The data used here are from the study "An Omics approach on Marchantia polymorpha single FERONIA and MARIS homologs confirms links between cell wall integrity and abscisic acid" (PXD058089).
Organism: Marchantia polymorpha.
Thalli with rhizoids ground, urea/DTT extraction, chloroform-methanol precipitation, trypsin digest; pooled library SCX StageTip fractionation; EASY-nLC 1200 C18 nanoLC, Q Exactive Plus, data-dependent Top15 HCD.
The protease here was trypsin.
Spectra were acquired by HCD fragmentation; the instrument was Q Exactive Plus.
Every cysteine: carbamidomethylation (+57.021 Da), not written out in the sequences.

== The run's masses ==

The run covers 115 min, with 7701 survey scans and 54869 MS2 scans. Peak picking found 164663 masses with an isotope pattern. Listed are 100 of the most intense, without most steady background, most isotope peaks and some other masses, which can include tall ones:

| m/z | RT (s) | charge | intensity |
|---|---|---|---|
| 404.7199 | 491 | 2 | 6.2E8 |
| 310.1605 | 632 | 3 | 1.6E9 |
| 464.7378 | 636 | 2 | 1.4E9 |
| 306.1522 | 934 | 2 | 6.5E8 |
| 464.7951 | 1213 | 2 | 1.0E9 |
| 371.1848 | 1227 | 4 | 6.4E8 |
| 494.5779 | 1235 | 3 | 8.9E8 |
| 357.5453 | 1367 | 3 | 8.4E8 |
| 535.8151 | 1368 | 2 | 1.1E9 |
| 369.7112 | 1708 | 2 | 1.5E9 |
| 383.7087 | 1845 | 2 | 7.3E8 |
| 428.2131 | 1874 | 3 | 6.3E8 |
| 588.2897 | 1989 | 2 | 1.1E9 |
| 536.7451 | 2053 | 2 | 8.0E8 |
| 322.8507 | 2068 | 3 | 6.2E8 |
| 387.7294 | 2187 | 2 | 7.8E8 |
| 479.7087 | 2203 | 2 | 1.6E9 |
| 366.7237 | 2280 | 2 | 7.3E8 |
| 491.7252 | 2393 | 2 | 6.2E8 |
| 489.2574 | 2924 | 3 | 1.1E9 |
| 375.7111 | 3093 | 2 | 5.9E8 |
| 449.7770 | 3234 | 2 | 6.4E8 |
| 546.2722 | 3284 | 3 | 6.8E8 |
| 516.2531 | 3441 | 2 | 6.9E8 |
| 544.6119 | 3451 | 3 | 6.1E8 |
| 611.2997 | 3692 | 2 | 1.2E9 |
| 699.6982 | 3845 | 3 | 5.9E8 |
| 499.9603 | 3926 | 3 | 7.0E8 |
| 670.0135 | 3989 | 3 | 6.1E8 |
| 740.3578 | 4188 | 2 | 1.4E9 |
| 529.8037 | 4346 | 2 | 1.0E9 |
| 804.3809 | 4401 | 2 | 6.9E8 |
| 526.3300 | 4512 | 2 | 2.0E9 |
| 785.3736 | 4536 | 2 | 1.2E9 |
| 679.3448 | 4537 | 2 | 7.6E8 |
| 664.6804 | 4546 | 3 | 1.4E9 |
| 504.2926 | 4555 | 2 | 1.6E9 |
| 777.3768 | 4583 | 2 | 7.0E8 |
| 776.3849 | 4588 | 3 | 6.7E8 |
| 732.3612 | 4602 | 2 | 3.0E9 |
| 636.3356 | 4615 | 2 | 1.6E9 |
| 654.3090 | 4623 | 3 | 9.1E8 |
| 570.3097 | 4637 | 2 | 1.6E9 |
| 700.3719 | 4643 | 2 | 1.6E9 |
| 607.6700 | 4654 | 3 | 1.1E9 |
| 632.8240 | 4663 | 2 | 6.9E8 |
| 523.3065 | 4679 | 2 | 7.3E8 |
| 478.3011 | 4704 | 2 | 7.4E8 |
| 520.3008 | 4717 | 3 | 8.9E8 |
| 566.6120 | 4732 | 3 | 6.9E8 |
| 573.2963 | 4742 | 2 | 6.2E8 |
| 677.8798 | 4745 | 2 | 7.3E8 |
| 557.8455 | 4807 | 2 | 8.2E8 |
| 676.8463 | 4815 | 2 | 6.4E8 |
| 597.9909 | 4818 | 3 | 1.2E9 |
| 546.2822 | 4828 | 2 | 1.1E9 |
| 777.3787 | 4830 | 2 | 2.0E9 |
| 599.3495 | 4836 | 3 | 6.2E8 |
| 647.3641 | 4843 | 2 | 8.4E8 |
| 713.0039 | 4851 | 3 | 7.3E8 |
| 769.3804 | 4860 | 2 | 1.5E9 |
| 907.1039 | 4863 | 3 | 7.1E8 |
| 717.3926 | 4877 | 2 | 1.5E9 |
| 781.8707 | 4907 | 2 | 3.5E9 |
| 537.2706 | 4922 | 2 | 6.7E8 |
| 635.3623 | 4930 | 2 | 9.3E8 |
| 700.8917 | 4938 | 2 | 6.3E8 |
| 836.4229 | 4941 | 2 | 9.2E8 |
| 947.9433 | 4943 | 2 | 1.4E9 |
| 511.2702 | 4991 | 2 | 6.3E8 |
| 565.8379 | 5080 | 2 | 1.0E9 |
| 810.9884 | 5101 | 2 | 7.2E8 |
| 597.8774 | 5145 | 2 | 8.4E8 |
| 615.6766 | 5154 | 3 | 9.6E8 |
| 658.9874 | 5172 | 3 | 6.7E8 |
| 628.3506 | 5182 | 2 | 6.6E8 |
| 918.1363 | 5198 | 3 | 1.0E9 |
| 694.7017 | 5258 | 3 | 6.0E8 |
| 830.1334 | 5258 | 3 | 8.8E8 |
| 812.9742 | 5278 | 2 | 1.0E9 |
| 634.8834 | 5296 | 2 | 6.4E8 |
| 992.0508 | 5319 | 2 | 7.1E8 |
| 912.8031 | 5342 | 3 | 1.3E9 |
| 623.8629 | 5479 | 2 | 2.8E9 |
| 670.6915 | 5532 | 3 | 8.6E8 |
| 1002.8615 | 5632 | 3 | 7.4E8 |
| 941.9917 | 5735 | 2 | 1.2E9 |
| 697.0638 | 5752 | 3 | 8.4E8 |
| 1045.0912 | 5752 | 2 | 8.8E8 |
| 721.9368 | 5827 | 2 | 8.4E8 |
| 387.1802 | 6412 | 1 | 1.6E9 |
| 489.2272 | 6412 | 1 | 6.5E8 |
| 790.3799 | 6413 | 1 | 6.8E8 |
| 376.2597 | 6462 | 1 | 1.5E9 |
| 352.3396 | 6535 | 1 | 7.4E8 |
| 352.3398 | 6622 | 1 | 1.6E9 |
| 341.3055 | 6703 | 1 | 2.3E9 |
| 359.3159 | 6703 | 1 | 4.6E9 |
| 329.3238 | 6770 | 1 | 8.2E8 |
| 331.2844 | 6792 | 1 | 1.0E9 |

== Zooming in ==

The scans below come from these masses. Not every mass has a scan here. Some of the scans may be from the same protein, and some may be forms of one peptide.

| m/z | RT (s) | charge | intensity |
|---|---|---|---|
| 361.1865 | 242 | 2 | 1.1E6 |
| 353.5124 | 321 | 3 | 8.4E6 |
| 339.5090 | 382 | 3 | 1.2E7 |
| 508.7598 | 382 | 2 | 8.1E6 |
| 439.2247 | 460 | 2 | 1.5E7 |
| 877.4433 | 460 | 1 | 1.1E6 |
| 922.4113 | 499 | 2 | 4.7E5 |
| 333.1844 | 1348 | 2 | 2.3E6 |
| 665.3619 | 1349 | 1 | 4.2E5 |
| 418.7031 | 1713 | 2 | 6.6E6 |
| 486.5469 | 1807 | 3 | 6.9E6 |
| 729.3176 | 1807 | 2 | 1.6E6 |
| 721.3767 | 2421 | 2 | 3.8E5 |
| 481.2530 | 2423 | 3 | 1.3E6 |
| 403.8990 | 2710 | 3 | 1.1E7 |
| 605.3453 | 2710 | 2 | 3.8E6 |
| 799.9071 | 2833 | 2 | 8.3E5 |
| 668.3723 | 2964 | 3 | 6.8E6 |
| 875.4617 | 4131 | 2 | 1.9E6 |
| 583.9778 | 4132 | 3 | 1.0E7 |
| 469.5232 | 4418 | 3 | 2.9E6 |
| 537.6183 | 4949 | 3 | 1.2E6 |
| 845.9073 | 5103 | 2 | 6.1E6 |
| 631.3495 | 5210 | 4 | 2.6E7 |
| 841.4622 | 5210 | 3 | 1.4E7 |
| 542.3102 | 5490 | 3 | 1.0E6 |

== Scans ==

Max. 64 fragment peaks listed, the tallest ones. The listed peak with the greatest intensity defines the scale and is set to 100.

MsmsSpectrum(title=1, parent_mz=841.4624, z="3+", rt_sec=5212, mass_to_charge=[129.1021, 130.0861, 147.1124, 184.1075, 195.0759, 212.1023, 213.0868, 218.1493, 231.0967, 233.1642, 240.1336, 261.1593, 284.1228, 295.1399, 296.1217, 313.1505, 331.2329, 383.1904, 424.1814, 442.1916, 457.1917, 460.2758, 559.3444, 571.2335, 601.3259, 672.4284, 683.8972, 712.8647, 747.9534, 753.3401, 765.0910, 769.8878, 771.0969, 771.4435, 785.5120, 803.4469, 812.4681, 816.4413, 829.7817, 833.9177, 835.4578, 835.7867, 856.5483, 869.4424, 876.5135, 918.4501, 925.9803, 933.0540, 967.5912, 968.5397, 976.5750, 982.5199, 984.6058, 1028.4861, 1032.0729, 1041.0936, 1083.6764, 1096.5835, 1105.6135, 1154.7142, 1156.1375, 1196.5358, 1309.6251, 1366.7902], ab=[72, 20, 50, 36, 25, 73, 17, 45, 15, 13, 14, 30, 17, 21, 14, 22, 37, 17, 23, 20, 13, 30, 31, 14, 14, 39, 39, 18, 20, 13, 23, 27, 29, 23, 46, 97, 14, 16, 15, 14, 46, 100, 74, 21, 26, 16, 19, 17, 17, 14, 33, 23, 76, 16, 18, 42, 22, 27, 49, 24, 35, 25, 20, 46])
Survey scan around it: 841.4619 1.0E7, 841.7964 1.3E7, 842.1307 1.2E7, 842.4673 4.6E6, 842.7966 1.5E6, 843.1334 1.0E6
Interpretation: NPTEESLKEKPDAVQALLVELAK [high, 99%]
Ions assigned: 835.7867 = parent-NH3³⁺; 803.4469 = y(22)³⁺; 984.6058 = y(9); 856.5483 = y(8); 212.1023 = b(2); 129.1021 = y(1)-H2O; 147.1124 = y(1); 1105.6135 = y(20)²⁺; 785.5120 = y(7); 1366.7902 = y(13); 835.4578 = parent-H2O³⁺; 218.1493 = y(2); 1041.0936 = y(19)²⁺; 672.4284 = y(6); 683.8972 = y(13)²⁺; 331.2329 = y(3); 184.1075 = a(2); 1156.1375 = y(21)²⁺; 976.5750 = y(18)²⁺; 559.3444 = y(5); 460.2758 = y(4); 771.0969 = y(21)³⁺; 769.8878 = b(14)²⁺; 1096.5835 = b(20)²⁺; 876.5135 = y(16)²⁺; 195.0759 = b(2)-NH3; 1154.7142 = y(11); 982.5199 = b(18)²⁺; 424.1814 = b(4)-H2O; 1083.6764 = y(10); 313.1505 = b(3); 295.1399 = b(3)-H2O; 869.4424 = b(16)²⁺; 442.1916 = b(4); 130.0861 = y(1)-NH3; 747.9534 = y(14)²⁺; 925.9803 = b(17)²⁺; 284.1228 = int. PDA; 213.0868 = int. PD; 933.0540 = y(17)²⁺; 383.1904 = int. PDAV; 1028.4861 = b(9); 231.0967 = int. TE; 571.2335 = b(5); 812.4681 = y(15)²⁺; 833.9177 = b(15)²⁺; 296.1217 = b(3)-NH3; 753.3401 = b(7)-H2O; 457.1917 = int. PTEE

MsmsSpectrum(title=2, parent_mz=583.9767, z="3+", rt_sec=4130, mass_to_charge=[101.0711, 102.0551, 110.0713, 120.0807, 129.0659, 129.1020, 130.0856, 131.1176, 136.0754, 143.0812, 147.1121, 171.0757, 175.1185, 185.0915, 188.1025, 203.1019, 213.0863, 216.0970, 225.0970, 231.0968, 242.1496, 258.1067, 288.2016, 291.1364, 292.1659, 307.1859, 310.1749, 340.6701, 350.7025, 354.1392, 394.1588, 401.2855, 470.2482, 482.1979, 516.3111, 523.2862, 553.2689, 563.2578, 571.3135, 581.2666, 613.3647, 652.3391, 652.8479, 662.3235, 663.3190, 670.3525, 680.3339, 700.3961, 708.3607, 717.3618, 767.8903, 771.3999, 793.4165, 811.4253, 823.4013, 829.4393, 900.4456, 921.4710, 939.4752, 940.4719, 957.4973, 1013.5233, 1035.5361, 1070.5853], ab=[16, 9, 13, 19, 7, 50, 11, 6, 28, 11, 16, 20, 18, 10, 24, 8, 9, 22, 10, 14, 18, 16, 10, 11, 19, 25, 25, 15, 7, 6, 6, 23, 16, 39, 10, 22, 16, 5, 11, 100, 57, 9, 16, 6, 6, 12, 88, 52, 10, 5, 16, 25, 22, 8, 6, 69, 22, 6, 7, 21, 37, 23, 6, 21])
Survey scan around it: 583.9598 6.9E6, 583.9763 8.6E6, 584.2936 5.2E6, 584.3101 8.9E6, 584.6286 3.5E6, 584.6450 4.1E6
Interpretation: HSEQVVLQESPDILR [high, 99%]
Ions assigned: 581.2666 = b(5); 680.3339 = b(6); 829.4393 = y(7); 613.3647 = y(5); 700.3961 = y(6); 482.1979 = b(4); 957.4973 = y(8); 307.1859 = y(5)²⁺; 401.2855 = y(3); 793.4165 = b(7); 940.4719 = y(8)-NH3; 1070.5853 = y(9); 175.1185 = y(1); 242.1496 = int. LQ; 101.0711 = immonium Q; 470.2482 = y(8)-H2O²⁺; 553.2689 = a(5); 258.1067 = int. EQ; 340.6701 = b(6)²⁺; 110.0713 = immonium H; 291.1364 = b(5)²⁺; 288.2016 = y(2); 185.0915 = int. SP; 225.0970 = b(2); 516.3111 = y(4); 213.0863 = int. PD; 102.0551 = immonium E; 652.3391 = a(6); 811.4253 = y(7)-H2O; 350.7025 = y(6)²⁺; 662.3235 = b(6)-H2O; 354.1392 = b(3); 921.4710 = b(8); 563.2578 = b(5)-H2O
Further peaks fit a co-eluting peptide: NTTEYKLETFGGVYK, 3+, precursor 583.96. Ions: 147.1121 = y(1); 216.0970 = b(2); 310.1749 = y(2); 523.2862 = y(5); 670.3525 = y(6); 771.3999 = y(7); 900.4456 = y(8); 1013.5233 = y(9)

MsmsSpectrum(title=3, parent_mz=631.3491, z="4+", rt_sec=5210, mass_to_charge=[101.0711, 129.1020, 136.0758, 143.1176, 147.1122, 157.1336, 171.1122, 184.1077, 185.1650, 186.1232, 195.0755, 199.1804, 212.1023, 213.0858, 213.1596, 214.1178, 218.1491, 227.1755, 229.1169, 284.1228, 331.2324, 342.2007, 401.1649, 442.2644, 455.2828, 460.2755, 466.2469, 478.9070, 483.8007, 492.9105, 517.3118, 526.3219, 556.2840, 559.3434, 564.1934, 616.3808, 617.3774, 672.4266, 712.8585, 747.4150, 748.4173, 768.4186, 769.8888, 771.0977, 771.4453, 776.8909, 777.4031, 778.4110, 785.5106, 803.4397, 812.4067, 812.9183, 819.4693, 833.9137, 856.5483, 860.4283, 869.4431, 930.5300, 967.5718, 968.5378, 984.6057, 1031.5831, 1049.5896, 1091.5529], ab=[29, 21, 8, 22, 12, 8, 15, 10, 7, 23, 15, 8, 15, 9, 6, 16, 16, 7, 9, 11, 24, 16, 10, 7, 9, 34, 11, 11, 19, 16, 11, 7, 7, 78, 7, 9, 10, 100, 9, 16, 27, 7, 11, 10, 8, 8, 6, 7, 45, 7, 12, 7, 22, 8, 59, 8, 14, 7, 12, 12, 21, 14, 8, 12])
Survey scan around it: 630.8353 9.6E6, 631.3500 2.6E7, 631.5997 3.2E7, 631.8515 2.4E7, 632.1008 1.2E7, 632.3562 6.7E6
Same neutral mass as scan 1, in a different charge state and at about the same time. Recurring here: that scan's y(4), y(5), y(6), y(7), y(8), y(9), y(21)³⁺ and y(22)³⁺.
Interpretation: NPTEESLKEKPDAVQALLVELAK [high, 99%]
Ions assigned: 672.4266 = y(6); 559.3434 = y(5); 856.5483 = y(8); 785.5106 = y(7); 460.2755 = y(4); 101.0711 = immonium Q; 331.2324 = y(3); 143.1176 = int. AV-CO; 129.1020 = y(1)-H2O; 984.6057 = y(9); 483.8007 = y(9)-H2O²⁺; 218.1491 = y(2); 342.2007 = int. LVE; 212.1023 = b(2); 171.1122 = int. AV; 195.0755 = b(2)-NH3; 967.5718 = y(9)-NH3; 147.1122 = y(1); 769.8888 = b(14)²⁺; 284.1228 = int. PDA; 184.1077 = a(2); 771.0977 = y(21)³⁺; 213.0858 = int. PD; 455.2828 = int. LLVE; 229.1169 = int. VE; 860.4283 = b(16)-H2O²⁺; 199.1804 = int. LL-CO; 833.9137 = b(15)²⁺; 442.2644 = y(4)-H2O; 556.2840 = b(15)³⁺; 185.1650 = int. LV-CO; 227.1755 = int. LL; 803.4397 = y(22)³⁺; 213.1596 = int. LV

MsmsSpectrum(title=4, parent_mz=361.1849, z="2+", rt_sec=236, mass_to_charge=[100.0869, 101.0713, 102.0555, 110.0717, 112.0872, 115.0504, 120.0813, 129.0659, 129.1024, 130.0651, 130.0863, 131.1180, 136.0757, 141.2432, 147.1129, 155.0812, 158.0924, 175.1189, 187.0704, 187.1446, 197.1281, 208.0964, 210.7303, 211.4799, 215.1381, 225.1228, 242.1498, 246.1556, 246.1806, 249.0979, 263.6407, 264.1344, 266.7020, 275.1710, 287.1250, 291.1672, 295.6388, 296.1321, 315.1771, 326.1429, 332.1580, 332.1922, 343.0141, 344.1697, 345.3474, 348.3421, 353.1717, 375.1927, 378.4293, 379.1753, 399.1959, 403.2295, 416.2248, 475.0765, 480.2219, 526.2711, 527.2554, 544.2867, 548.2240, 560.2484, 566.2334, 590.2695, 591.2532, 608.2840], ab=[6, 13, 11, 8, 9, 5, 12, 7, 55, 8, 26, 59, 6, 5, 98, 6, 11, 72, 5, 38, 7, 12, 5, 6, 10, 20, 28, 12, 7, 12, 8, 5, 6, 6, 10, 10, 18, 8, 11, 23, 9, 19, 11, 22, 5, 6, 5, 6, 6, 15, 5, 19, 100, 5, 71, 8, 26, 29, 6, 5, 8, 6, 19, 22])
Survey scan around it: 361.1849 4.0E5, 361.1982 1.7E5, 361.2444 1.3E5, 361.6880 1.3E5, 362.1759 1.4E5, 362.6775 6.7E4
Interpretation: unidentified

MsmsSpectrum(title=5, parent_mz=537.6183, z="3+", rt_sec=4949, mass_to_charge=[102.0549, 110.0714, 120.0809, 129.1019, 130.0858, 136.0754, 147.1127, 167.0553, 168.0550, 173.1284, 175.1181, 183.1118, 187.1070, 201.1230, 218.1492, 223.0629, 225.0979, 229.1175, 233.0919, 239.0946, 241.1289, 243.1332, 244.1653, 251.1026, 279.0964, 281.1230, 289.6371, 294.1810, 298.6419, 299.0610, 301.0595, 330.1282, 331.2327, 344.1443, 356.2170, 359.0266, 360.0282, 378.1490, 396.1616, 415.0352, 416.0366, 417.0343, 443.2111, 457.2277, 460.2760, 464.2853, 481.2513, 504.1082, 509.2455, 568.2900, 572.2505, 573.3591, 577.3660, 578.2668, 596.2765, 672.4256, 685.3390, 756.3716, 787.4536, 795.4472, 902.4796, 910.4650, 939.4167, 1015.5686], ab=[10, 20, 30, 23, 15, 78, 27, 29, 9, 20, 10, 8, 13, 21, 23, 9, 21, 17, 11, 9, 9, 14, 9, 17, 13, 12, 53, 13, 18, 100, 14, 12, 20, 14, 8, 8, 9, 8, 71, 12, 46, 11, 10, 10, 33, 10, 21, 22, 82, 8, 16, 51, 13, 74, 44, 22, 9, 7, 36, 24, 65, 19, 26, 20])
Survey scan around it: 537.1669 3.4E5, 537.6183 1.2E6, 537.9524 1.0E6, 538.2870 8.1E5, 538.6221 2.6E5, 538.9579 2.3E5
Interpretation: HSGNISLDDVIEIAK [high, 99%]
Ions assigned: 509.2455 = b(5); 578.2668 = b(6)-H2O; 396.1616 = b(4); 902.4796 = y(8); 289.6371 = b(6)-H2O²⁺; 573.3591 = y(5); 596.2765 = b(6); 787.4536 = y(7); 460.2760 = y(4); 147.1127 = y(1); 939.4167 = b(9); 218.1492 = y(2); 129.1019 = y(1)-H2O; 672.4256 = y(6); 201.1230 = y(2)-NH3; 481.2513 = a(5); 225.0979 = b(2); 331.2327 = y(3); 110.0714 = immonium H; 1015.5686 = y(9); 298.6419 = b(6)²⁺; 229.1175 = int. LD; 130.0858 = y(1)-NH3; 243.1332 = int. IE; 344.1443 = int. LDD; 330.1282 = int. DDV; 102.0549 = immonium E; 457.2277 = int. DVIE; 443.2111 = int. LDDV; 378.1490 = b(4)-H2O; 356.2170 = int. IEI

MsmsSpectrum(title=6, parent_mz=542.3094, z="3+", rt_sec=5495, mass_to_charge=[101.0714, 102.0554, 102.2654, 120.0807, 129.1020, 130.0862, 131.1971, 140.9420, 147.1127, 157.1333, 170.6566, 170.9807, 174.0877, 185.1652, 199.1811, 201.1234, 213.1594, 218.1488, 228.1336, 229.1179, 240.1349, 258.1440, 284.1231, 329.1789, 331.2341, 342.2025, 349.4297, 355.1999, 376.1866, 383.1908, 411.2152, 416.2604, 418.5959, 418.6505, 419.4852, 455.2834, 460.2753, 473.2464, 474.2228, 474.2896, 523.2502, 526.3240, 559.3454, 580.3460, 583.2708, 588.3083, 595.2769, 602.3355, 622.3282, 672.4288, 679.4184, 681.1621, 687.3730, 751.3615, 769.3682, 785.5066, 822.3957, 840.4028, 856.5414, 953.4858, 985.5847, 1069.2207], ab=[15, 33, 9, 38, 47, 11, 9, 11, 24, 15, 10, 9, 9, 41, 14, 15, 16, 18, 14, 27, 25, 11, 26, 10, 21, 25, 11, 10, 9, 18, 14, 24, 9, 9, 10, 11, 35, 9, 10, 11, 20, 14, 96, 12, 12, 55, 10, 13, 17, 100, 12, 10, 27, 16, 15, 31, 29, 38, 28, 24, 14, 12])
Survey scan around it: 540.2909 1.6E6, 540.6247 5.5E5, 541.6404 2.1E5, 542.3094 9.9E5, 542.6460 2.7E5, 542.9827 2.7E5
Against scan 1, this peptide measures about 897.46 Da lighter. Shared peaks include scan 1's y(1), y(2), y(3), y(4), y(5), y(6), y(7) and y(8).
Interpretation: EKPDAVQ(deam)ALLVELAK [high, 99%]
Ions assigned: 672.4288 = y(6); 559.3454 = y(5); 129.1020 = y(1)-H2O; 185.1652 = int. LV-CO; 840.4028 = b(8); 460.2753 = y(4); 102.0554 = a(1); 785.5066 = y(7); 822.3957 = b(8)-H2O; 856.5414 = y(8); 229.1179 = int. VQ(deam); 284.1231 = int. PDA; 342.2025 = int. LVE; 240.1349 = b(2)-H2O; 147.1127 = y(1); 953.4858 = b(9); 331.2341 = y(3); 523.2502 = b(5)-H2O; 218.1488 = y(2); 383.1908 = int. PDAV; 622.3282 = b(6)-H2O; 213.1594 = int. LV; 751.3615 = b(7)-H2O; 769.3682 = b(7); 201.1234 = y(2)-NH3; 985.5847 = y(9); 583.2708 = int. PDAVQ(deam)A; 455.2834 = int. LLVE; 130.0862 = y(1)-NH3; 258.1440 = b(2); 355.1999 = b(3); 376.1866 = b(7)-H2O²⁺

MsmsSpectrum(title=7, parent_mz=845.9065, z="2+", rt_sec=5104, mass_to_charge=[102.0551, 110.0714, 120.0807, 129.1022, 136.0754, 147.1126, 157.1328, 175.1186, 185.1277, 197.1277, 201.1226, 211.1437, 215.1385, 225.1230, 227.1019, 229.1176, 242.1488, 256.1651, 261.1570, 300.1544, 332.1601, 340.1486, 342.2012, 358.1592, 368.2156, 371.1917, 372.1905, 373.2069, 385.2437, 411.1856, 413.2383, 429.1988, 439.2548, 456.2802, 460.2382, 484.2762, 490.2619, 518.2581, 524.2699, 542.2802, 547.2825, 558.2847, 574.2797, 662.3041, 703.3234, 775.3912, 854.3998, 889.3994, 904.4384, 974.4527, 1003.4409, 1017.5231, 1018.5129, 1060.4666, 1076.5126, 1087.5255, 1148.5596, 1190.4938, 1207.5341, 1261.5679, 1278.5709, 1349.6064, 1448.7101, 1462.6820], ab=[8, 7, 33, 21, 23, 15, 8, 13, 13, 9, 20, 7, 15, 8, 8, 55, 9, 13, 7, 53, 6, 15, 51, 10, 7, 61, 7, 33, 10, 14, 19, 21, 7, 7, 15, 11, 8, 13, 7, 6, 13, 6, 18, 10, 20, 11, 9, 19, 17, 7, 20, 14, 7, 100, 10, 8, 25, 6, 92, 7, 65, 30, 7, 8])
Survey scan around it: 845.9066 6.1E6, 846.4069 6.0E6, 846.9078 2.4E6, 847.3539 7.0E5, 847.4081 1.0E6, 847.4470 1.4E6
Interpretation: IDLAAFGNWENSPEK [high, 99%]
Ions assigned: 1060.4666 = y(9); 1207.5341 = y(10); 1278.5709 = y(11); 371.1917 = int. DLAA; 229.1176 = b(2); 300.1544 = int. DLA; 342.2012 = b(3); 373.2069 = y(3); 120.0807 = immonium F; 1349.6064 = y(12); 129.1022 = y(1)-H2O; 703.3234 = y(6); 201.1226 = a(2); 1003.4409 = y(8); 889.3994 = y(7); 413.2383 = b(4); 574.2797 = y(5); 460.2382 = y(4); 147.1126 = y(1); 256.1651 = int. LAA; 185.1277 = int. LA; 484.2762 = b(5); 385.2437 = a(4); 157.1328 = int. LA-CO; 227.1019 = int. PE; 1462.6820 = y(13); 102.0551 = immonium E; 456.2802 = a(5)

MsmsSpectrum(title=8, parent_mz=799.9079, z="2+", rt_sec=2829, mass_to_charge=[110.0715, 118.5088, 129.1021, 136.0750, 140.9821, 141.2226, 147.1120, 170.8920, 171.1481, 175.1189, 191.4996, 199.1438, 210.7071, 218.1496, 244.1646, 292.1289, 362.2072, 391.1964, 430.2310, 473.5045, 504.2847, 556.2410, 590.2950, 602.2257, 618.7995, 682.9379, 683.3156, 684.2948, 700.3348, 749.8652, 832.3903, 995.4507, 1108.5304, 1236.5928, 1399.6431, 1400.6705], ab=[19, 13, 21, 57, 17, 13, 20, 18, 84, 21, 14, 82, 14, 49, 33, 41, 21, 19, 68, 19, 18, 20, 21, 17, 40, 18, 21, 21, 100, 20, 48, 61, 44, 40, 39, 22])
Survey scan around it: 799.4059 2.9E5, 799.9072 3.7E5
Interpretation: VVYGALYCNKPDAK via the M+1 peak [high, 99%]
Ions assigned: 700.3348 = y(12)²⁺; 171.1481 = a(2); 199.1438 = b(2); 430.2310 = y(4); 995.4507 = y(8); 136.0750 = immonium Y; 218.1496 = y(2); 832.3903 = y(7); 1108.5304 = y(9); 292.1289 = int. YGA; 618.7995 = y(11)²⁺; 1236.5928 = y(11); 1399.6431 = y(12); 590.2950 = y(10)²⁺; 129.1021 = y(1)-H2O; 362.2072 = b(3); 749.8652 = y(13)²⁺; 147.1120 = y(1); 391.1964 = int. VYGA

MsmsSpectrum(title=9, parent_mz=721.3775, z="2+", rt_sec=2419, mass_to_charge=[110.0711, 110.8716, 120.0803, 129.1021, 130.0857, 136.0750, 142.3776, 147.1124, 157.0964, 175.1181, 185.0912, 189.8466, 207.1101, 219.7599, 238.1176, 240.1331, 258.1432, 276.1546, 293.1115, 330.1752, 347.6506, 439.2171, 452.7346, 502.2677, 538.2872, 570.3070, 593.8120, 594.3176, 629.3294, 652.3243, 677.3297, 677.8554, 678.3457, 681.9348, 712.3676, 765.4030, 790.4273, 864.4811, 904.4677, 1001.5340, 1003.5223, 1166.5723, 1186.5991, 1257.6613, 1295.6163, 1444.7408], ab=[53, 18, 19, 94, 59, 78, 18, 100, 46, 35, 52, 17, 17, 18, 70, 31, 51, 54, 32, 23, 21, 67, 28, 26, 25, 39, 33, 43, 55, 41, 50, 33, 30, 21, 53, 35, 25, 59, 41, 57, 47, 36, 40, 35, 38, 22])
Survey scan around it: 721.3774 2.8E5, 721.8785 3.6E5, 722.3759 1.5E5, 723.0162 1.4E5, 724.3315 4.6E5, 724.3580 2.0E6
Interpretation: SPAGQHVINVYEK [high, 99%]
Ions assigned: 147.1124 = y(1); 129.1021 = y(1)-H2O; 136.0750 = immonium Y; 238.1176 = b(3)-H2O; 439.2171 = y(3); 130.0857 = y(1)-NH3; 864.4811 = y(7); 1001.5340 = y(8); 629.3294 = y(11)²⁺; 276.1546 = y(2); 712.3676 = parent-H2O²⁺; 110.0711 = immonium H; 185.0912 = b(2); 258.1432 = y(2)-H2O; 677.3297 = b(7); 1003.5223 = b(10); 157.0964 = a(2); 594.3176 = y(10)²⁺ iso1; 904.4677 = b(9); 652.3243 = y(5); 1186.5991 = y(10); 1295.6163 = b(12); 1166.5723 = b(11); 765.4030 = y(6); 1257.6613 = y(11); 593.8120 = y(10)²⁺; 677.8554 = y(12)²⁺; 293.1115 = int. YE; 452.7346 = b(9)²⁺; 502.2677 = b(10)²⁺; 538.2872 = y(4); 790.4273 = b(8)

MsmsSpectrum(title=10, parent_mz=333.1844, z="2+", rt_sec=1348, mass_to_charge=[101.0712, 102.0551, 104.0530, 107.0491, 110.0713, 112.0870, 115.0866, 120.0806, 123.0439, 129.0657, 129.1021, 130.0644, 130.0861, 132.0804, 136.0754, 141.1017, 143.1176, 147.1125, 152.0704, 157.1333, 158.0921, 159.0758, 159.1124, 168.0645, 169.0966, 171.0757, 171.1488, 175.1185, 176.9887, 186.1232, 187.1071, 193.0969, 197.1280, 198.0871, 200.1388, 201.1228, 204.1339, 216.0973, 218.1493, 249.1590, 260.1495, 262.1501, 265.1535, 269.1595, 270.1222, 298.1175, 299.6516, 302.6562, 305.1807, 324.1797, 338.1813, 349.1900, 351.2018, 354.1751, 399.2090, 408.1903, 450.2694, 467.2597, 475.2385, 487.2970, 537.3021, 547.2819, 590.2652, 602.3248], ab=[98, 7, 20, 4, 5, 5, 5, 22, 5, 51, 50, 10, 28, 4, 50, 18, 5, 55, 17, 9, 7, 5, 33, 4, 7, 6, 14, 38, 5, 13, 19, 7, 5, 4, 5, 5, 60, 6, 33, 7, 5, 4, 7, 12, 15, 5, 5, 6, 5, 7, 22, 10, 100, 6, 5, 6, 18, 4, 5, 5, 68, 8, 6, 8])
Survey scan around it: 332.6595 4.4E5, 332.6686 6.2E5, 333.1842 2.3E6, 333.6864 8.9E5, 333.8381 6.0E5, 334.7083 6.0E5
Interpretation: GASVFGK [high, 99%]
Ions assigned: 351.2018 = y(3); 101.0712 = a(2); 537.3021 = y(5); 204.1339 = y(2); 147.1125 = y(1); 129.0657 = b(2); 129.1021 = y(1)-H2O; 130.0861 = y(1)-NH3; 120.0806 = immonium F; 187.1071 = y(2)-NH3; 450.2694 = y(4); 186.1232 = y(2)-H2O; 324.1797 = parent-H2O²⁺; 216.0973 = b(3); 260.1495 = y(5)-H2O²⁺; 159.0758 = int. AS; 198.0871 = b(3)-H2O

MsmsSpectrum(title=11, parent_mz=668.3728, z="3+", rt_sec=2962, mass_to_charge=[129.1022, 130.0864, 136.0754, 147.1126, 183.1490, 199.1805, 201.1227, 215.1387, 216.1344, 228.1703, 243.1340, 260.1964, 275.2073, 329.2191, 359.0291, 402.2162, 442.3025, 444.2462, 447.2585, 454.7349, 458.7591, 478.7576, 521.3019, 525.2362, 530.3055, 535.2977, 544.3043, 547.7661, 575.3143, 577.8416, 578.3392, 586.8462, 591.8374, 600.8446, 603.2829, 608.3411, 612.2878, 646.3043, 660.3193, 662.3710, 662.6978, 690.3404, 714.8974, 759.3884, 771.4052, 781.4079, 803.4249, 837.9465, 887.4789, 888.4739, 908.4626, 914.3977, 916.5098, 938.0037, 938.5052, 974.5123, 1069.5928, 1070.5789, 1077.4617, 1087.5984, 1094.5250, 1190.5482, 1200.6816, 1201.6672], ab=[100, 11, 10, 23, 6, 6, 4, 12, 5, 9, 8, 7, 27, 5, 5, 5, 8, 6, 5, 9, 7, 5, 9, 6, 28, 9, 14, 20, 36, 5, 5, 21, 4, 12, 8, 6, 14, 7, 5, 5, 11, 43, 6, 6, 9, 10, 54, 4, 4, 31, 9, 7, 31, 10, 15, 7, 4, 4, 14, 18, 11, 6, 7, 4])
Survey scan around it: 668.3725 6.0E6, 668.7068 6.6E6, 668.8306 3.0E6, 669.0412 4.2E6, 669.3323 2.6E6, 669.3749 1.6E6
Interpretation: no confident match
A peptide near this m/z would explain some peaks: LEGEHYANYLK, 2+, precursor 668.83. Ions: 147.1126 = y(1); 243.1340 = b(2); 260.1964 = y(2); 608.3411 = y(5); 771.4052 = y(6); 908.4626 = y(7); 914.3977 = b(8); 1077.4617 = b(9); 1094.5250 = y(9); 1190.5482 = b(10)

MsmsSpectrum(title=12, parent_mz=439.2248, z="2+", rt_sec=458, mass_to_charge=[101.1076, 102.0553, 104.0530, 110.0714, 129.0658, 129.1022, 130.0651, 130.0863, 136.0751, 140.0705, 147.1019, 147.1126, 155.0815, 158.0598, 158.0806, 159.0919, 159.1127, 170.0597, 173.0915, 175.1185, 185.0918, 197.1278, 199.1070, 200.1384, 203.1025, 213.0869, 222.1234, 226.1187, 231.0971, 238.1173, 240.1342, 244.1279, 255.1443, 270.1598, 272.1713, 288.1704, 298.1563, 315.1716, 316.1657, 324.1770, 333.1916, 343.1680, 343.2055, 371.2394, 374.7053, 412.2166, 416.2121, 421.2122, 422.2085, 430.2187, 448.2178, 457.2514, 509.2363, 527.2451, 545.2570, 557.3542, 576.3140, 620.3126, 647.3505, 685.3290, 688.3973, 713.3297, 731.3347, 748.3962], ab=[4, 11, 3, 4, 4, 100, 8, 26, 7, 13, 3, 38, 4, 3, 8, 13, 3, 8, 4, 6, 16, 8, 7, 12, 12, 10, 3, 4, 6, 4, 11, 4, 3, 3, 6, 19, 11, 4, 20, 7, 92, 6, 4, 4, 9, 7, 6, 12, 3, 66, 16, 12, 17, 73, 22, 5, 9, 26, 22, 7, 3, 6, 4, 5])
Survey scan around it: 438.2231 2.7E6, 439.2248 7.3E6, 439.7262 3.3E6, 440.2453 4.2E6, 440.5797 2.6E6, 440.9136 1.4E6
Interpretation: ETAKDWK [high, 99%]
Ions assigned: 129.1022 = y(1)-H2O; 333.1916 = y(2); 527.2451 = b(5)-H2O; 430.2187 = parent-H2O²⁺; 147.1126 = y(1); 130.0863 = y(1)-NH3; 545.2570 = b(5); 647.3505 = y(5); 316.1657 = y(2)-NH3; 448.2178 = y(3); 159.0919 = immonium W; 203.1025 = a(2); 200.1384 = int. AK; 102.0553 = a(1); 213.0869 = b(2)-H2O; 374.7053 = y(6)²⁺; 576.3140 = y(4); 412.2166 = b(4)-H2O; 324.1770 = y(5)²⁺; 231.0971 = b(2); 416.2121 = int. TAKD; 713.3297 = b(6)-H2O; 748.3962 = y(6); 731.3347 = b(6); 155.0815 = int. TA-H2O; 315.1716 = y(5)-H2O²⁺; 173.0915 = int. TA; 244.1279 = int. KD; 101.1076 = immonium K

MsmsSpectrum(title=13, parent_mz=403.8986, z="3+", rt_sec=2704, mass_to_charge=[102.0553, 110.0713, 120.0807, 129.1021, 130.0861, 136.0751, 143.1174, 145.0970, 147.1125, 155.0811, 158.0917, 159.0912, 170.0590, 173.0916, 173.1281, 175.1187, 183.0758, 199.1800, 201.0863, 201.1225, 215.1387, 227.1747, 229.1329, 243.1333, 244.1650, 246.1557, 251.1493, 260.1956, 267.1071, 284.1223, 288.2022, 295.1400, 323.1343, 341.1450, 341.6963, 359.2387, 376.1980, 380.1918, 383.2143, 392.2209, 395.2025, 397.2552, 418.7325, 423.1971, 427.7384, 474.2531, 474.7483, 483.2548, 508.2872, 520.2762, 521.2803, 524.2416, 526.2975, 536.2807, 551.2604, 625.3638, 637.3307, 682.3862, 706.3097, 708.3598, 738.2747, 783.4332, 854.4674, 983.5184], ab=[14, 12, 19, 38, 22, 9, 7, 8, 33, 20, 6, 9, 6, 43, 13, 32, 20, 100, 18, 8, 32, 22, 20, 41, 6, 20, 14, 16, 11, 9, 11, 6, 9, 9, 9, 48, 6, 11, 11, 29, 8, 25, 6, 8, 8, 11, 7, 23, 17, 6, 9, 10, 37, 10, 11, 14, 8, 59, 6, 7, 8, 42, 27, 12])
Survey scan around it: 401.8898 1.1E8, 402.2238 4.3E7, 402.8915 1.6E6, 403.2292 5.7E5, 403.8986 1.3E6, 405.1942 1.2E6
Interpretation: IIEATGVEHLK [high, 99%]
Ions assigned: 199.1800 = a(2); 682.3862 = y(6); 173.0916 = int. AT; 783.4332 = y(7); 243.1333 = int. IE; 129.1021 = y(1)-H2O; 526.2975 = y(4); 147.1125 = y(1); 215.1387 = int. IE-CO; 392.2209 = y(7)²⁺; 854.4674 = y(8); 397.2552 = y(3); 483.2548 = y(9)-H2O²⁺; 227.1747 = b(2); 130.0861 = y(1)-NH3; 155.0811 = int. AT-H2O; 183.0758 = int. EA-H2O; 201.0863 = int. EA; 508.2872 = y(4)-H2O; 260.1956 = y(2); 102.0553 = immonium E; 625.3638 = y(5); 251.1493 = int. HL; 110.0713 = immonium H; 983.5184 = y(9); 267.1071 = int. EH; 380.1918 = int. EHL; 383.2143 = y(7)-H2O²⁺; 341.6963 = y(6)²⁺; 427.7384 = y(8)²⁺; 423.1971 = int. GVEH; 145.0970 = int. AT-CO; 418.7325 = y(8)-H2O²⁺

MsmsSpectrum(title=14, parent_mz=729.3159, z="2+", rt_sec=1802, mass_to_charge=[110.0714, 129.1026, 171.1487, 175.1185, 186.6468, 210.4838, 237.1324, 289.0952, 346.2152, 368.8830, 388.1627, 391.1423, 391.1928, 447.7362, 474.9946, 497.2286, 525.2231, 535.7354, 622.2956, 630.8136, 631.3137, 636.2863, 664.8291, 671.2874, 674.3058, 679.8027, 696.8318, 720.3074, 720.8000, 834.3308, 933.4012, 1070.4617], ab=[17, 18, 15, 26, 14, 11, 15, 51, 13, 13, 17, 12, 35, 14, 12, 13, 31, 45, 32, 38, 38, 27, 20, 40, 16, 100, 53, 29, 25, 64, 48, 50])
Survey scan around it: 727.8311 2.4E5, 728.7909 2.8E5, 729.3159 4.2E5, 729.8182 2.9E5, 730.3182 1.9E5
Interpretation: CQVHVCAPDSER [high, 99%]
Ions assigned: 834.3308 = y(7); 289.0952 = b(2); 1070.4617 = y(9); 933.4012 = y(8); 535.7354 = y(9)²⁺; 391.1928 = y(3); 525.2231 = b(4); 720.3074 = parent-H2O²⁺; 175.1185 = y(1); 720.8000 = parent-NH3²⁺; 388.1627 = b(3); 110.0714 = immonium H; 674.3058 = y(6); 237.1324 = int. VH; 497.2286 = a(4)

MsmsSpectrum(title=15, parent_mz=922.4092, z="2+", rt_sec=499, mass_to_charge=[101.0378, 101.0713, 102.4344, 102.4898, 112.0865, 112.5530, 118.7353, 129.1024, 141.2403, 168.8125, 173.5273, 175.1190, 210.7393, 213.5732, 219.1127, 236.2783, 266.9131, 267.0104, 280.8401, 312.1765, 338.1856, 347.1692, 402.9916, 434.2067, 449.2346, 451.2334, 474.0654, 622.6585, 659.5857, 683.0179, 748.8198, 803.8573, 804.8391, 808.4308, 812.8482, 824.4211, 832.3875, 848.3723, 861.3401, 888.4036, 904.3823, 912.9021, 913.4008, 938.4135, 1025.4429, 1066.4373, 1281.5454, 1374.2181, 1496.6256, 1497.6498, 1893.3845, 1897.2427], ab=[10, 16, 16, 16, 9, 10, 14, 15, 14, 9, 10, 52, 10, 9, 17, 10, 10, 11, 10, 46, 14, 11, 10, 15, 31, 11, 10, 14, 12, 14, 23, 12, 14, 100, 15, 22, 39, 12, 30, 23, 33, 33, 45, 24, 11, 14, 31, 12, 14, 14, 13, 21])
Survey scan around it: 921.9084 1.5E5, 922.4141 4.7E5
Interpretation: FAQSQSQQEGSSEHHR via the M+1 peak [high, 99%]
Ions assigned: 175.1190 = y(1); 312.1765 = y(2); 913.4008 = parent-NH3²⁺; 912.9021 = parent-H2O²⁺; 449.2346 = y(3); 1281.5454 = y(11); 938.4135 = y(8); 748.8198 = y(13)²⁺; 219.1127 = b(2); 101.0713 = immonium Q; 812.8482 = y(14)²⁺; 434.2067 = b(4); 1496.6256 = y(13); 803.8573 = y(14)-H2O²⁺; 848.3723 = y(15)²⁺; 347.1692 = b(3); 112.0865 = immonium R-NH3

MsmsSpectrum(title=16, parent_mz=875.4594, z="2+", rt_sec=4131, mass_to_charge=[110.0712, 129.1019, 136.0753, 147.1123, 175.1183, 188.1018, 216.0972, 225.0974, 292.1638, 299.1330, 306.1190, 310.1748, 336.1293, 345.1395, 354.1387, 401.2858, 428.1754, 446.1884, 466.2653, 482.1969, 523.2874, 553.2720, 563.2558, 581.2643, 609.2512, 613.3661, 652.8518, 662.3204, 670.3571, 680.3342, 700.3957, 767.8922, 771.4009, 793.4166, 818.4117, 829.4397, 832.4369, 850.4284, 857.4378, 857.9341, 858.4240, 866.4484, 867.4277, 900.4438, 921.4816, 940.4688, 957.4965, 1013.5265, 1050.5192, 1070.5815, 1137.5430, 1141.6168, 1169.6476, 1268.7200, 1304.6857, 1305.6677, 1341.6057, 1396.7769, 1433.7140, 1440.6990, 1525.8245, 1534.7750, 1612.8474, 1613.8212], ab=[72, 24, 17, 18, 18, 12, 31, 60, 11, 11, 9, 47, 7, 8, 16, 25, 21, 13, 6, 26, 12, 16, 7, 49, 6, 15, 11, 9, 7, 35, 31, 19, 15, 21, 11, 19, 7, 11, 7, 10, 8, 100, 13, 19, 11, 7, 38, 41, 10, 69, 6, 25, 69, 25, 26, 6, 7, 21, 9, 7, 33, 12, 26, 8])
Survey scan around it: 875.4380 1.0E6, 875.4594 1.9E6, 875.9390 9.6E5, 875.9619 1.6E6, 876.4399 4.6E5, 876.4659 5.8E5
Same neutral mass as scan 2, in a different charge state and at about the same time. Recurring here: that scan's b(8), y(1), y(3), y(5), y(6), y(7), y(8) and y(9).
Interpretation: HSEQVVLQESPDILR [high, 99%]
Ions assigned: 866.4484 = parent-H2O²⁺; 110.0712 = immonium H; 1070.5815 = y(9); 1169.6476 = y(10); 225.0974 = b(2); 581.2643 = b(5); 957.4965 = y(8); 680.3342 = b(6); 1525.8245 = y(13); 700.3957 = y(6); 1612.8474 = y(14); 482.1969 = b(4); 401.2858 = y(3); 1268.7200 = y(11); 793.4166 = b(7); 1396.7769 = y(12); 829.4397 = y(7); 175.1183 = y(1); 553.2720 = a(5); 354.1387 = b(3); 613.3661 = y(5); 921.4816 = b(8); 1050.5192 = b(9); 662.3204 = b(6)-H2O; 345.1395 = int. SEQ; 336.1293 = b(3)-H2O; 563.2558 = b(5)-H2O; 940.4688 = y(8)-NH3; 1137.5430 = b(10)
Further peaks fit a co-eluting peptide: NTTEYKLETFGGVYK, 2+, precursor 875.44. Ions: 147.1123 = y(1); 216.0972 = b(2); 310.1748 = y(2); 446.1884 = b(4); 466.2653 = y(4); 523.2874 = y(5); 609.2512 = b(5); 670.3571 = y(6); 771.4009 = y(7); 850.4284 = b(7); 900.4438 = y(8); 1013.5265 = y(9); 1141.6168 = y(10); 1304.6857 = y(11); 1440.6990 = b(13); 1534.7750 = y(13)

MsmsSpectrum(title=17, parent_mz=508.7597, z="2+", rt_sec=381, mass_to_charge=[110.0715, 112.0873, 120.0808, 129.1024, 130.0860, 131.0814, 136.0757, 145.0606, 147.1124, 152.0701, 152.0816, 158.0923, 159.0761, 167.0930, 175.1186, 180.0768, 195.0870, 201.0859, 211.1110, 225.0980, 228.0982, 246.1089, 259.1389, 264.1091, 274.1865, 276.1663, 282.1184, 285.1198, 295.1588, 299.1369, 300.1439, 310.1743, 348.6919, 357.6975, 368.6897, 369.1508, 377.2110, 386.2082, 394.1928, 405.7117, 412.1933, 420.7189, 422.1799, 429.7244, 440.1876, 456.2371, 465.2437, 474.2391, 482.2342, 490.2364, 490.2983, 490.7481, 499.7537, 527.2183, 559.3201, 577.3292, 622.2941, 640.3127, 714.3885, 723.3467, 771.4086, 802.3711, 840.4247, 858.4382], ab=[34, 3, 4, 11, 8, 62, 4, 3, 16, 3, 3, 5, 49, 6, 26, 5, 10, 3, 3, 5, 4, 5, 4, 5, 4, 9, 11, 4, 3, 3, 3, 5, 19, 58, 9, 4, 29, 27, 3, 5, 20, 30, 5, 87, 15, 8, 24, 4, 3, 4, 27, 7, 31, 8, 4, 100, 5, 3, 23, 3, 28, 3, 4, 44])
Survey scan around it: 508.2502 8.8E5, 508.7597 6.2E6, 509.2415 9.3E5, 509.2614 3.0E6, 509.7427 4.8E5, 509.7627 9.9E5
Interpretation: SASGHSITTR [high, 99%]
Ions assigned: 577.3292 = y(5); 429.7244 = y(8)²⁺; 131.0814 = a(2); 357.6975 = y(6)²⁺; 159.0761 = b(2); 858.4382 = y(8); 110.0715 = immonium H; 499.7537 = parent-H2O²⁺; 420.7189 = y(8)-H2O²⁺; 377.2110 = y(3); 771.4086 = y(7); 490.2983 = y(4); 386.2082 = y(7)²⁺; 175.1186 = y(1); 465.2437 = y(9)²⁺; 714.3885 = y(6); 412.1933 = a(5); 348.6919 = y(6)-H2O²⁺; 440.1876 = b(5); 282.1184 = int. SGH; 195.0870 = int. GH; 276.1663 = y(2); 456.2371 = y(9)-H2O²⁺; 527.2183 = b(6); 167.0930 = int. GH-CO; 158.0923 = y(1)-NH3; 422.1799 = b(5)-H2O; 225.0980 = int. HS; 622.2941 = b(7)-H2O; 264.1091 = int. SGH-H2O; 246.1089 = b(3); 259.1389 = y(2)-NH3; 559.3201 = y(5)-H2O; 285.1198 = b(4)-H2O; 369.1508 = int. SGHS; 840.4247 = y(8)-H2O; 228.0982 = b(3)-H2O; 112.0873 = immonium R-NH3; 145.0606 = int. SG; 723.3467 = b(8)-H2O

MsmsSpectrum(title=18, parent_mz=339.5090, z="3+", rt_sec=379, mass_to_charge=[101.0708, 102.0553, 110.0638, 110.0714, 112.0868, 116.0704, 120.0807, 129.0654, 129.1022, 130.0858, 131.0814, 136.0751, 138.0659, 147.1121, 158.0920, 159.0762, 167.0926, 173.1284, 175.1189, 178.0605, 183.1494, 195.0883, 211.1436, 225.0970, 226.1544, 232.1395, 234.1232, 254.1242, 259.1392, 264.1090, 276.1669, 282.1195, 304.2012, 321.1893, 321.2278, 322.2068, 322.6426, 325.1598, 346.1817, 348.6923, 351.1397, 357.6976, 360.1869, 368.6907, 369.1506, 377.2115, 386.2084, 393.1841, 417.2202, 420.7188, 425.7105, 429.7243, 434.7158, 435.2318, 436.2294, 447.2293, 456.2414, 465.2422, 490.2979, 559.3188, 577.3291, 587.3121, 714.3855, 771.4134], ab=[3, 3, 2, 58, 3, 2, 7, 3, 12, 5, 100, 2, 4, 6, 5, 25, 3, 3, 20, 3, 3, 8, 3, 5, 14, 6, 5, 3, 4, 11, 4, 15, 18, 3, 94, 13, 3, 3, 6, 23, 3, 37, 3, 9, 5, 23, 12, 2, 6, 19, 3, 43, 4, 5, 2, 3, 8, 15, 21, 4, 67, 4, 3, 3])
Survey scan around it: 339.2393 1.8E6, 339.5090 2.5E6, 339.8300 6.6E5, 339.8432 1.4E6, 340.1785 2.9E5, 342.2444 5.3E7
The same neutral mass as scan 17, in a different charge state and at about the same time. The peaks in common include that scan's y(4), y(5), y(6), y(6)²⁺, y(7), y(7)²⁺, y(8)²⁺ and y(9)²⁺.
Interpretation: SASGHSITTR [high, 99%]
Ions assigned: 131.0814 = a(2); 577.3291 = y(5); 110.0714 = immonium H; 429.7243 = y(8)²⁺; 357.6976 = y(6)²⁺; 159.0762 = b(2); 348.6923 = y(6)-H2O²⁺; 377.2115 = y(3); 490.2979 = y(4); 175.1189 = y(1); 420.7188 = y(8)-H2O²⁺; 282.1195 = int. SGH; 465.2422 = y(9)²⁺; 386.2084 = y(7)²⁺; 264.1090 = int. SGH-H2O; 456.2414 = y(9)-H2O²⁺; 195.0883 = int. GH; 369.1506 = int. SGHS; 158.0920 = y(1)-NH3; 225.0970 = int. HS; 559.3188 = y(5)-H2O; 259.1392 = y(2)-NH3; 276.1669 = y(2); 167.0926 = int. GH-CO; 714.3855 = y(6); 771.4134 = y(7); 360.1869 = y(3)-NH3; 112.0868 = immonium R-NH3

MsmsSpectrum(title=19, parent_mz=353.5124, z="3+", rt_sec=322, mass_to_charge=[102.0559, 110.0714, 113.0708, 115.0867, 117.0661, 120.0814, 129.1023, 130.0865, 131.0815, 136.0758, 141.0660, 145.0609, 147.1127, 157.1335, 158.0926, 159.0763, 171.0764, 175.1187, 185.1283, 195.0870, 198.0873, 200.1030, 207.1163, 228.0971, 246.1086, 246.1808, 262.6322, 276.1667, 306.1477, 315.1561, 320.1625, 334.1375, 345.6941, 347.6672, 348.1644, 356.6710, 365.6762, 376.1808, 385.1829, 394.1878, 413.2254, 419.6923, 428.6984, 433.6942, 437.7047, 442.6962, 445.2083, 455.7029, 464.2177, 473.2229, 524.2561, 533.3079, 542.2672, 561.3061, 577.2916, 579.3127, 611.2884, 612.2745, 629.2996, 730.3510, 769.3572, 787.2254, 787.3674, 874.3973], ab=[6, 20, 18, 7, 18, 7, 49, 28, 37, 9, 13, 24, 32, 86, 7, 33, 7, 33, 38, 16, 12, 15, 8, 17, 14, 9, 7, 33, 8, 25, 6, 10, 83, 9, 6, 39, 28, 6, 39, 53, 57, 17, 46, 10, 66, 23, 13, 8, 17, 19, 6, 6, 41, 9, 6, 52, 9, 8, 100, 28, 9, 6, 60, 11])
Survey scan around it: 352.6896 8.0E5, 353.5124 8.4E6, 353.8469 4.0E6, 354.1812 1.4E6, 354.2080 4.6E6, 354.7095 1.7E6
Interpretation: no reliable match

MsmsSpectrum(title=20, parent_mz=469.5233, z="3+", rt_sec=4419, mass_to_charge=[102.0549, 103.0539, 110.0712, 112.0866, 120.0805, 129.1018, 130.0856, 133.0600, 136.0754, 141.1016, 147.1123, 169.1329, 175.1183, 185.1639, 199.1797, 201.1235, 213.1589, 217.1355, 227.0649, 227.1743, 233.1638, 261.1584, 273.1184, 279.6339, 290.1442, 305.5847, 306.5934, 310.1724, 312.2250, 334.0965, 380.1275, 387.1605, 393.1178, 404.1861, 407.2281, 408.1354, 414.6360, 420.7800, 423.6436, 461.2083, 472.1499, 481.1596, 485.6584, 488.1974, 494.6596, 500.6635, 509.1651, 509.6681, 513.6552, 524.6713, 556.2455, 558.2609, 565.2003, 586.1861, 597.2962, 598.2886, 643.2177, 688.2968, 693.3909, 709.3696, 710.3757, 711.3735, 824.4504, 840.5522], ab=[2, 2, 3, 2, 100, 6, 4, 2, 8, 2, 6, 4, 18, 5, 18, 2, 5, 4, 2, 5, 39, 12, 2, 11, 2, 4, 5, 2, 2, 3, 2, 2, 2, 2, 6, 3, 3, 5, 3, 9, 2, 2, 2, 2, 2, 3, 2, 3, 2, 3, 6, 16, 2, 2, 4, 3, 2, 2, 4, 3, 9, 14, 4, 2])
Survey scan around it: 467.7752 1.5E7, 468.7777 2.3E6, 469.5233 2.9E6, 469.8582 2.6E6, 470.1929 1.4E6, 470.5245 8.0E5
Interpretation: not identified

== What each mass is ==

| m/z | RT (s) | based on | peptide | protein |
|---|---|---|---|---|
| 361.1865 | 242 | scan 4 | unknown | - |
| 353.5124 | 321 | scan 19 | unknown | - |
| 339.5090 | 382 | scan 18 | SASGHSITTR | Survival protein SurE-like phosphatase/nucleotidase domain-containing protein (A0A176VVX2) |
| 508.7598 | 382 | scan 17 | SASGHSITTR | Survival protein SurE-like phosphatase/nucleotidase domain-containing protein (A0A176VVX2) |
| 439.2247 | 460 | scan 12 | ETAKDWK | Anaphase-promoting complex subunit 5 (A0A176VKF9) |
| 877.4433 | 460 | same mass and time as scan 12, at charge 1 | ETAKDWK | Anaphase-promoting complex subunit 5 (A0A176VKF9) |
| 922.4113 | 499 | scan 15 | FAQSQSQQEGSSEHHR via the M+1 peak | Survival protein SurE-like phosphatase/nucleotidase domain-containing protein (A0A176VVX2) |
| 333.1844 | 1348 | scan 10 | GASVFGK | Plasma membrane-associated cation-binding protein 1 (A0A176VJD4) |
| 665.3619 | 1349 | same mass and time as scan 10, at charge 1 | GASVFGK | Plasma membrane-associated cation-binding protein 1 (A0A176VJD4) |
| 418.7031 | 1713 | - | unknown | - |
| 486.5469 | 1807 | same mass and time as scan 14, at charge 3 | CQVHVCAPDSER | Survival protein SurE-like phosphatase/nucleotidase domain-containing protein (A0A176VVX2) |
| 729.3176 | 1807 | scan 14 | CQVHVCAPDSER | Survival protein SurE-like phosphatase/nucleotidase domain-containing protein (A0A176VVX2) |
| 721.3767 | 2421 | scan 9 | SPAGQHVINVYEK | Glutathione S-transferase C-terminal domain-containing protein (A0AAF6B2G5) |
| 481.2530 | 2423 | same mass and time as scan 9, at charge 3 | SPAGQHVINVYEK | Glutathione S-transferase C-terminal domain-containing protein (A0AAF6B2G5) |
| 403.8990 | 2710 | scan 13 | IIEATGVEHLK | TLDc domain-containing protein (A0A176VIX8) |
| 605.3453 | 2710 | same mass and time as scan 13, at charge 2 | IIEATGVEHLK | TLDc domain-containing protein (A0A176VIX8) |
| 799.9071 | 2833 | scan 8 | VVYGALYCNKPDAK via the M+1 peak | Glutathione S-transferase C-terminal domain-containing protein (A0AAF6B2G5) |
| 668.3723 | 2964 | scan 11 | unknown | - |
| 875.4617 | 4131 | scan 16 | HSEQVVLQESPDILR | Glutathione S-transferase C-terminal domain-containing protein (A0AAF6B2G5) |
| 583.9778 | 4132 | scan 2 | HSEQVVLQESPDILR | Glutathione S-transferase C-terminal domain-containing protein (A0AAF6B2G5) |
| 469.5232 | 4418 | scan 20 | unknown | - |
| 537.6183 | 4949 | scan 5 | HSGNISLDDVIEIAK | Anaphase-promoting complex subunit 5 (A0A176VKF9) |
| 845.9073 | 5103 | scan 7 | IDLAAFGNWENSPEK | TLDc domain-containing protein (A0A176VIX8) |
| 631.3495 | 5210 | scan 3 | NPTEESLKEKPDAVQALLVELAK | Plasma membrane-associated cation-binding protein 1 (A0A176VJD4) |
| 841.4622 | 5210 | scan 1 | NPTEESLKEKPDAVQALLVELAK | Plasma membrane-associated cation-binding protein 1 (A0A176VJD4) |
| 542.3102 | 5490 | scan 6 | EKPDAVQ(deam)ALLVELAK | Plasma membrane-associated cation-binding protein 1 (A0A176VJD4) |

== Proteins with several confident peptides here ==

- Scans 1, 3, 6 and 10: 3 peptides of Plasma membrane-associated cation-binding protein 1 (AXG93_4698s1220, A0A176VJD4). These scans cover residues 23-29 and 70-92 of its 267 residues.
- Scans 2, 8, 9 and 16: 3 peptides of Glutathione S-transferase C-terminal domain-containing protein (Mp_3g19170, A0AAF6B2G5). These scans cover residues 69-83, 162-175 and 249-261 of its 268 residues.
- Scans 5 and 12: 2 peptides of Anaphase-promoting complex subunit 5 (AXG93_3960s1470, A0A176VKF9). These scans cover residues 1000-1006 and 1052-1066 of its 1117 residues.
- Scans 7 and 13: 2 peptides of TLDc domain-containing protein (AXG93_1130s1380, A0A176VIX8). These scans cover residues 109-119 and 542-556 of its 573 residues.
- Scans 14, 15, 17 and 18: 3 peptides of Survival protein SurE-like phosphatase/nucleotidase domain-containing protein (AXG93_2931s1500, A0A176VVX2). These scans cover residues 27-42 and 101-122 of its 400 residues.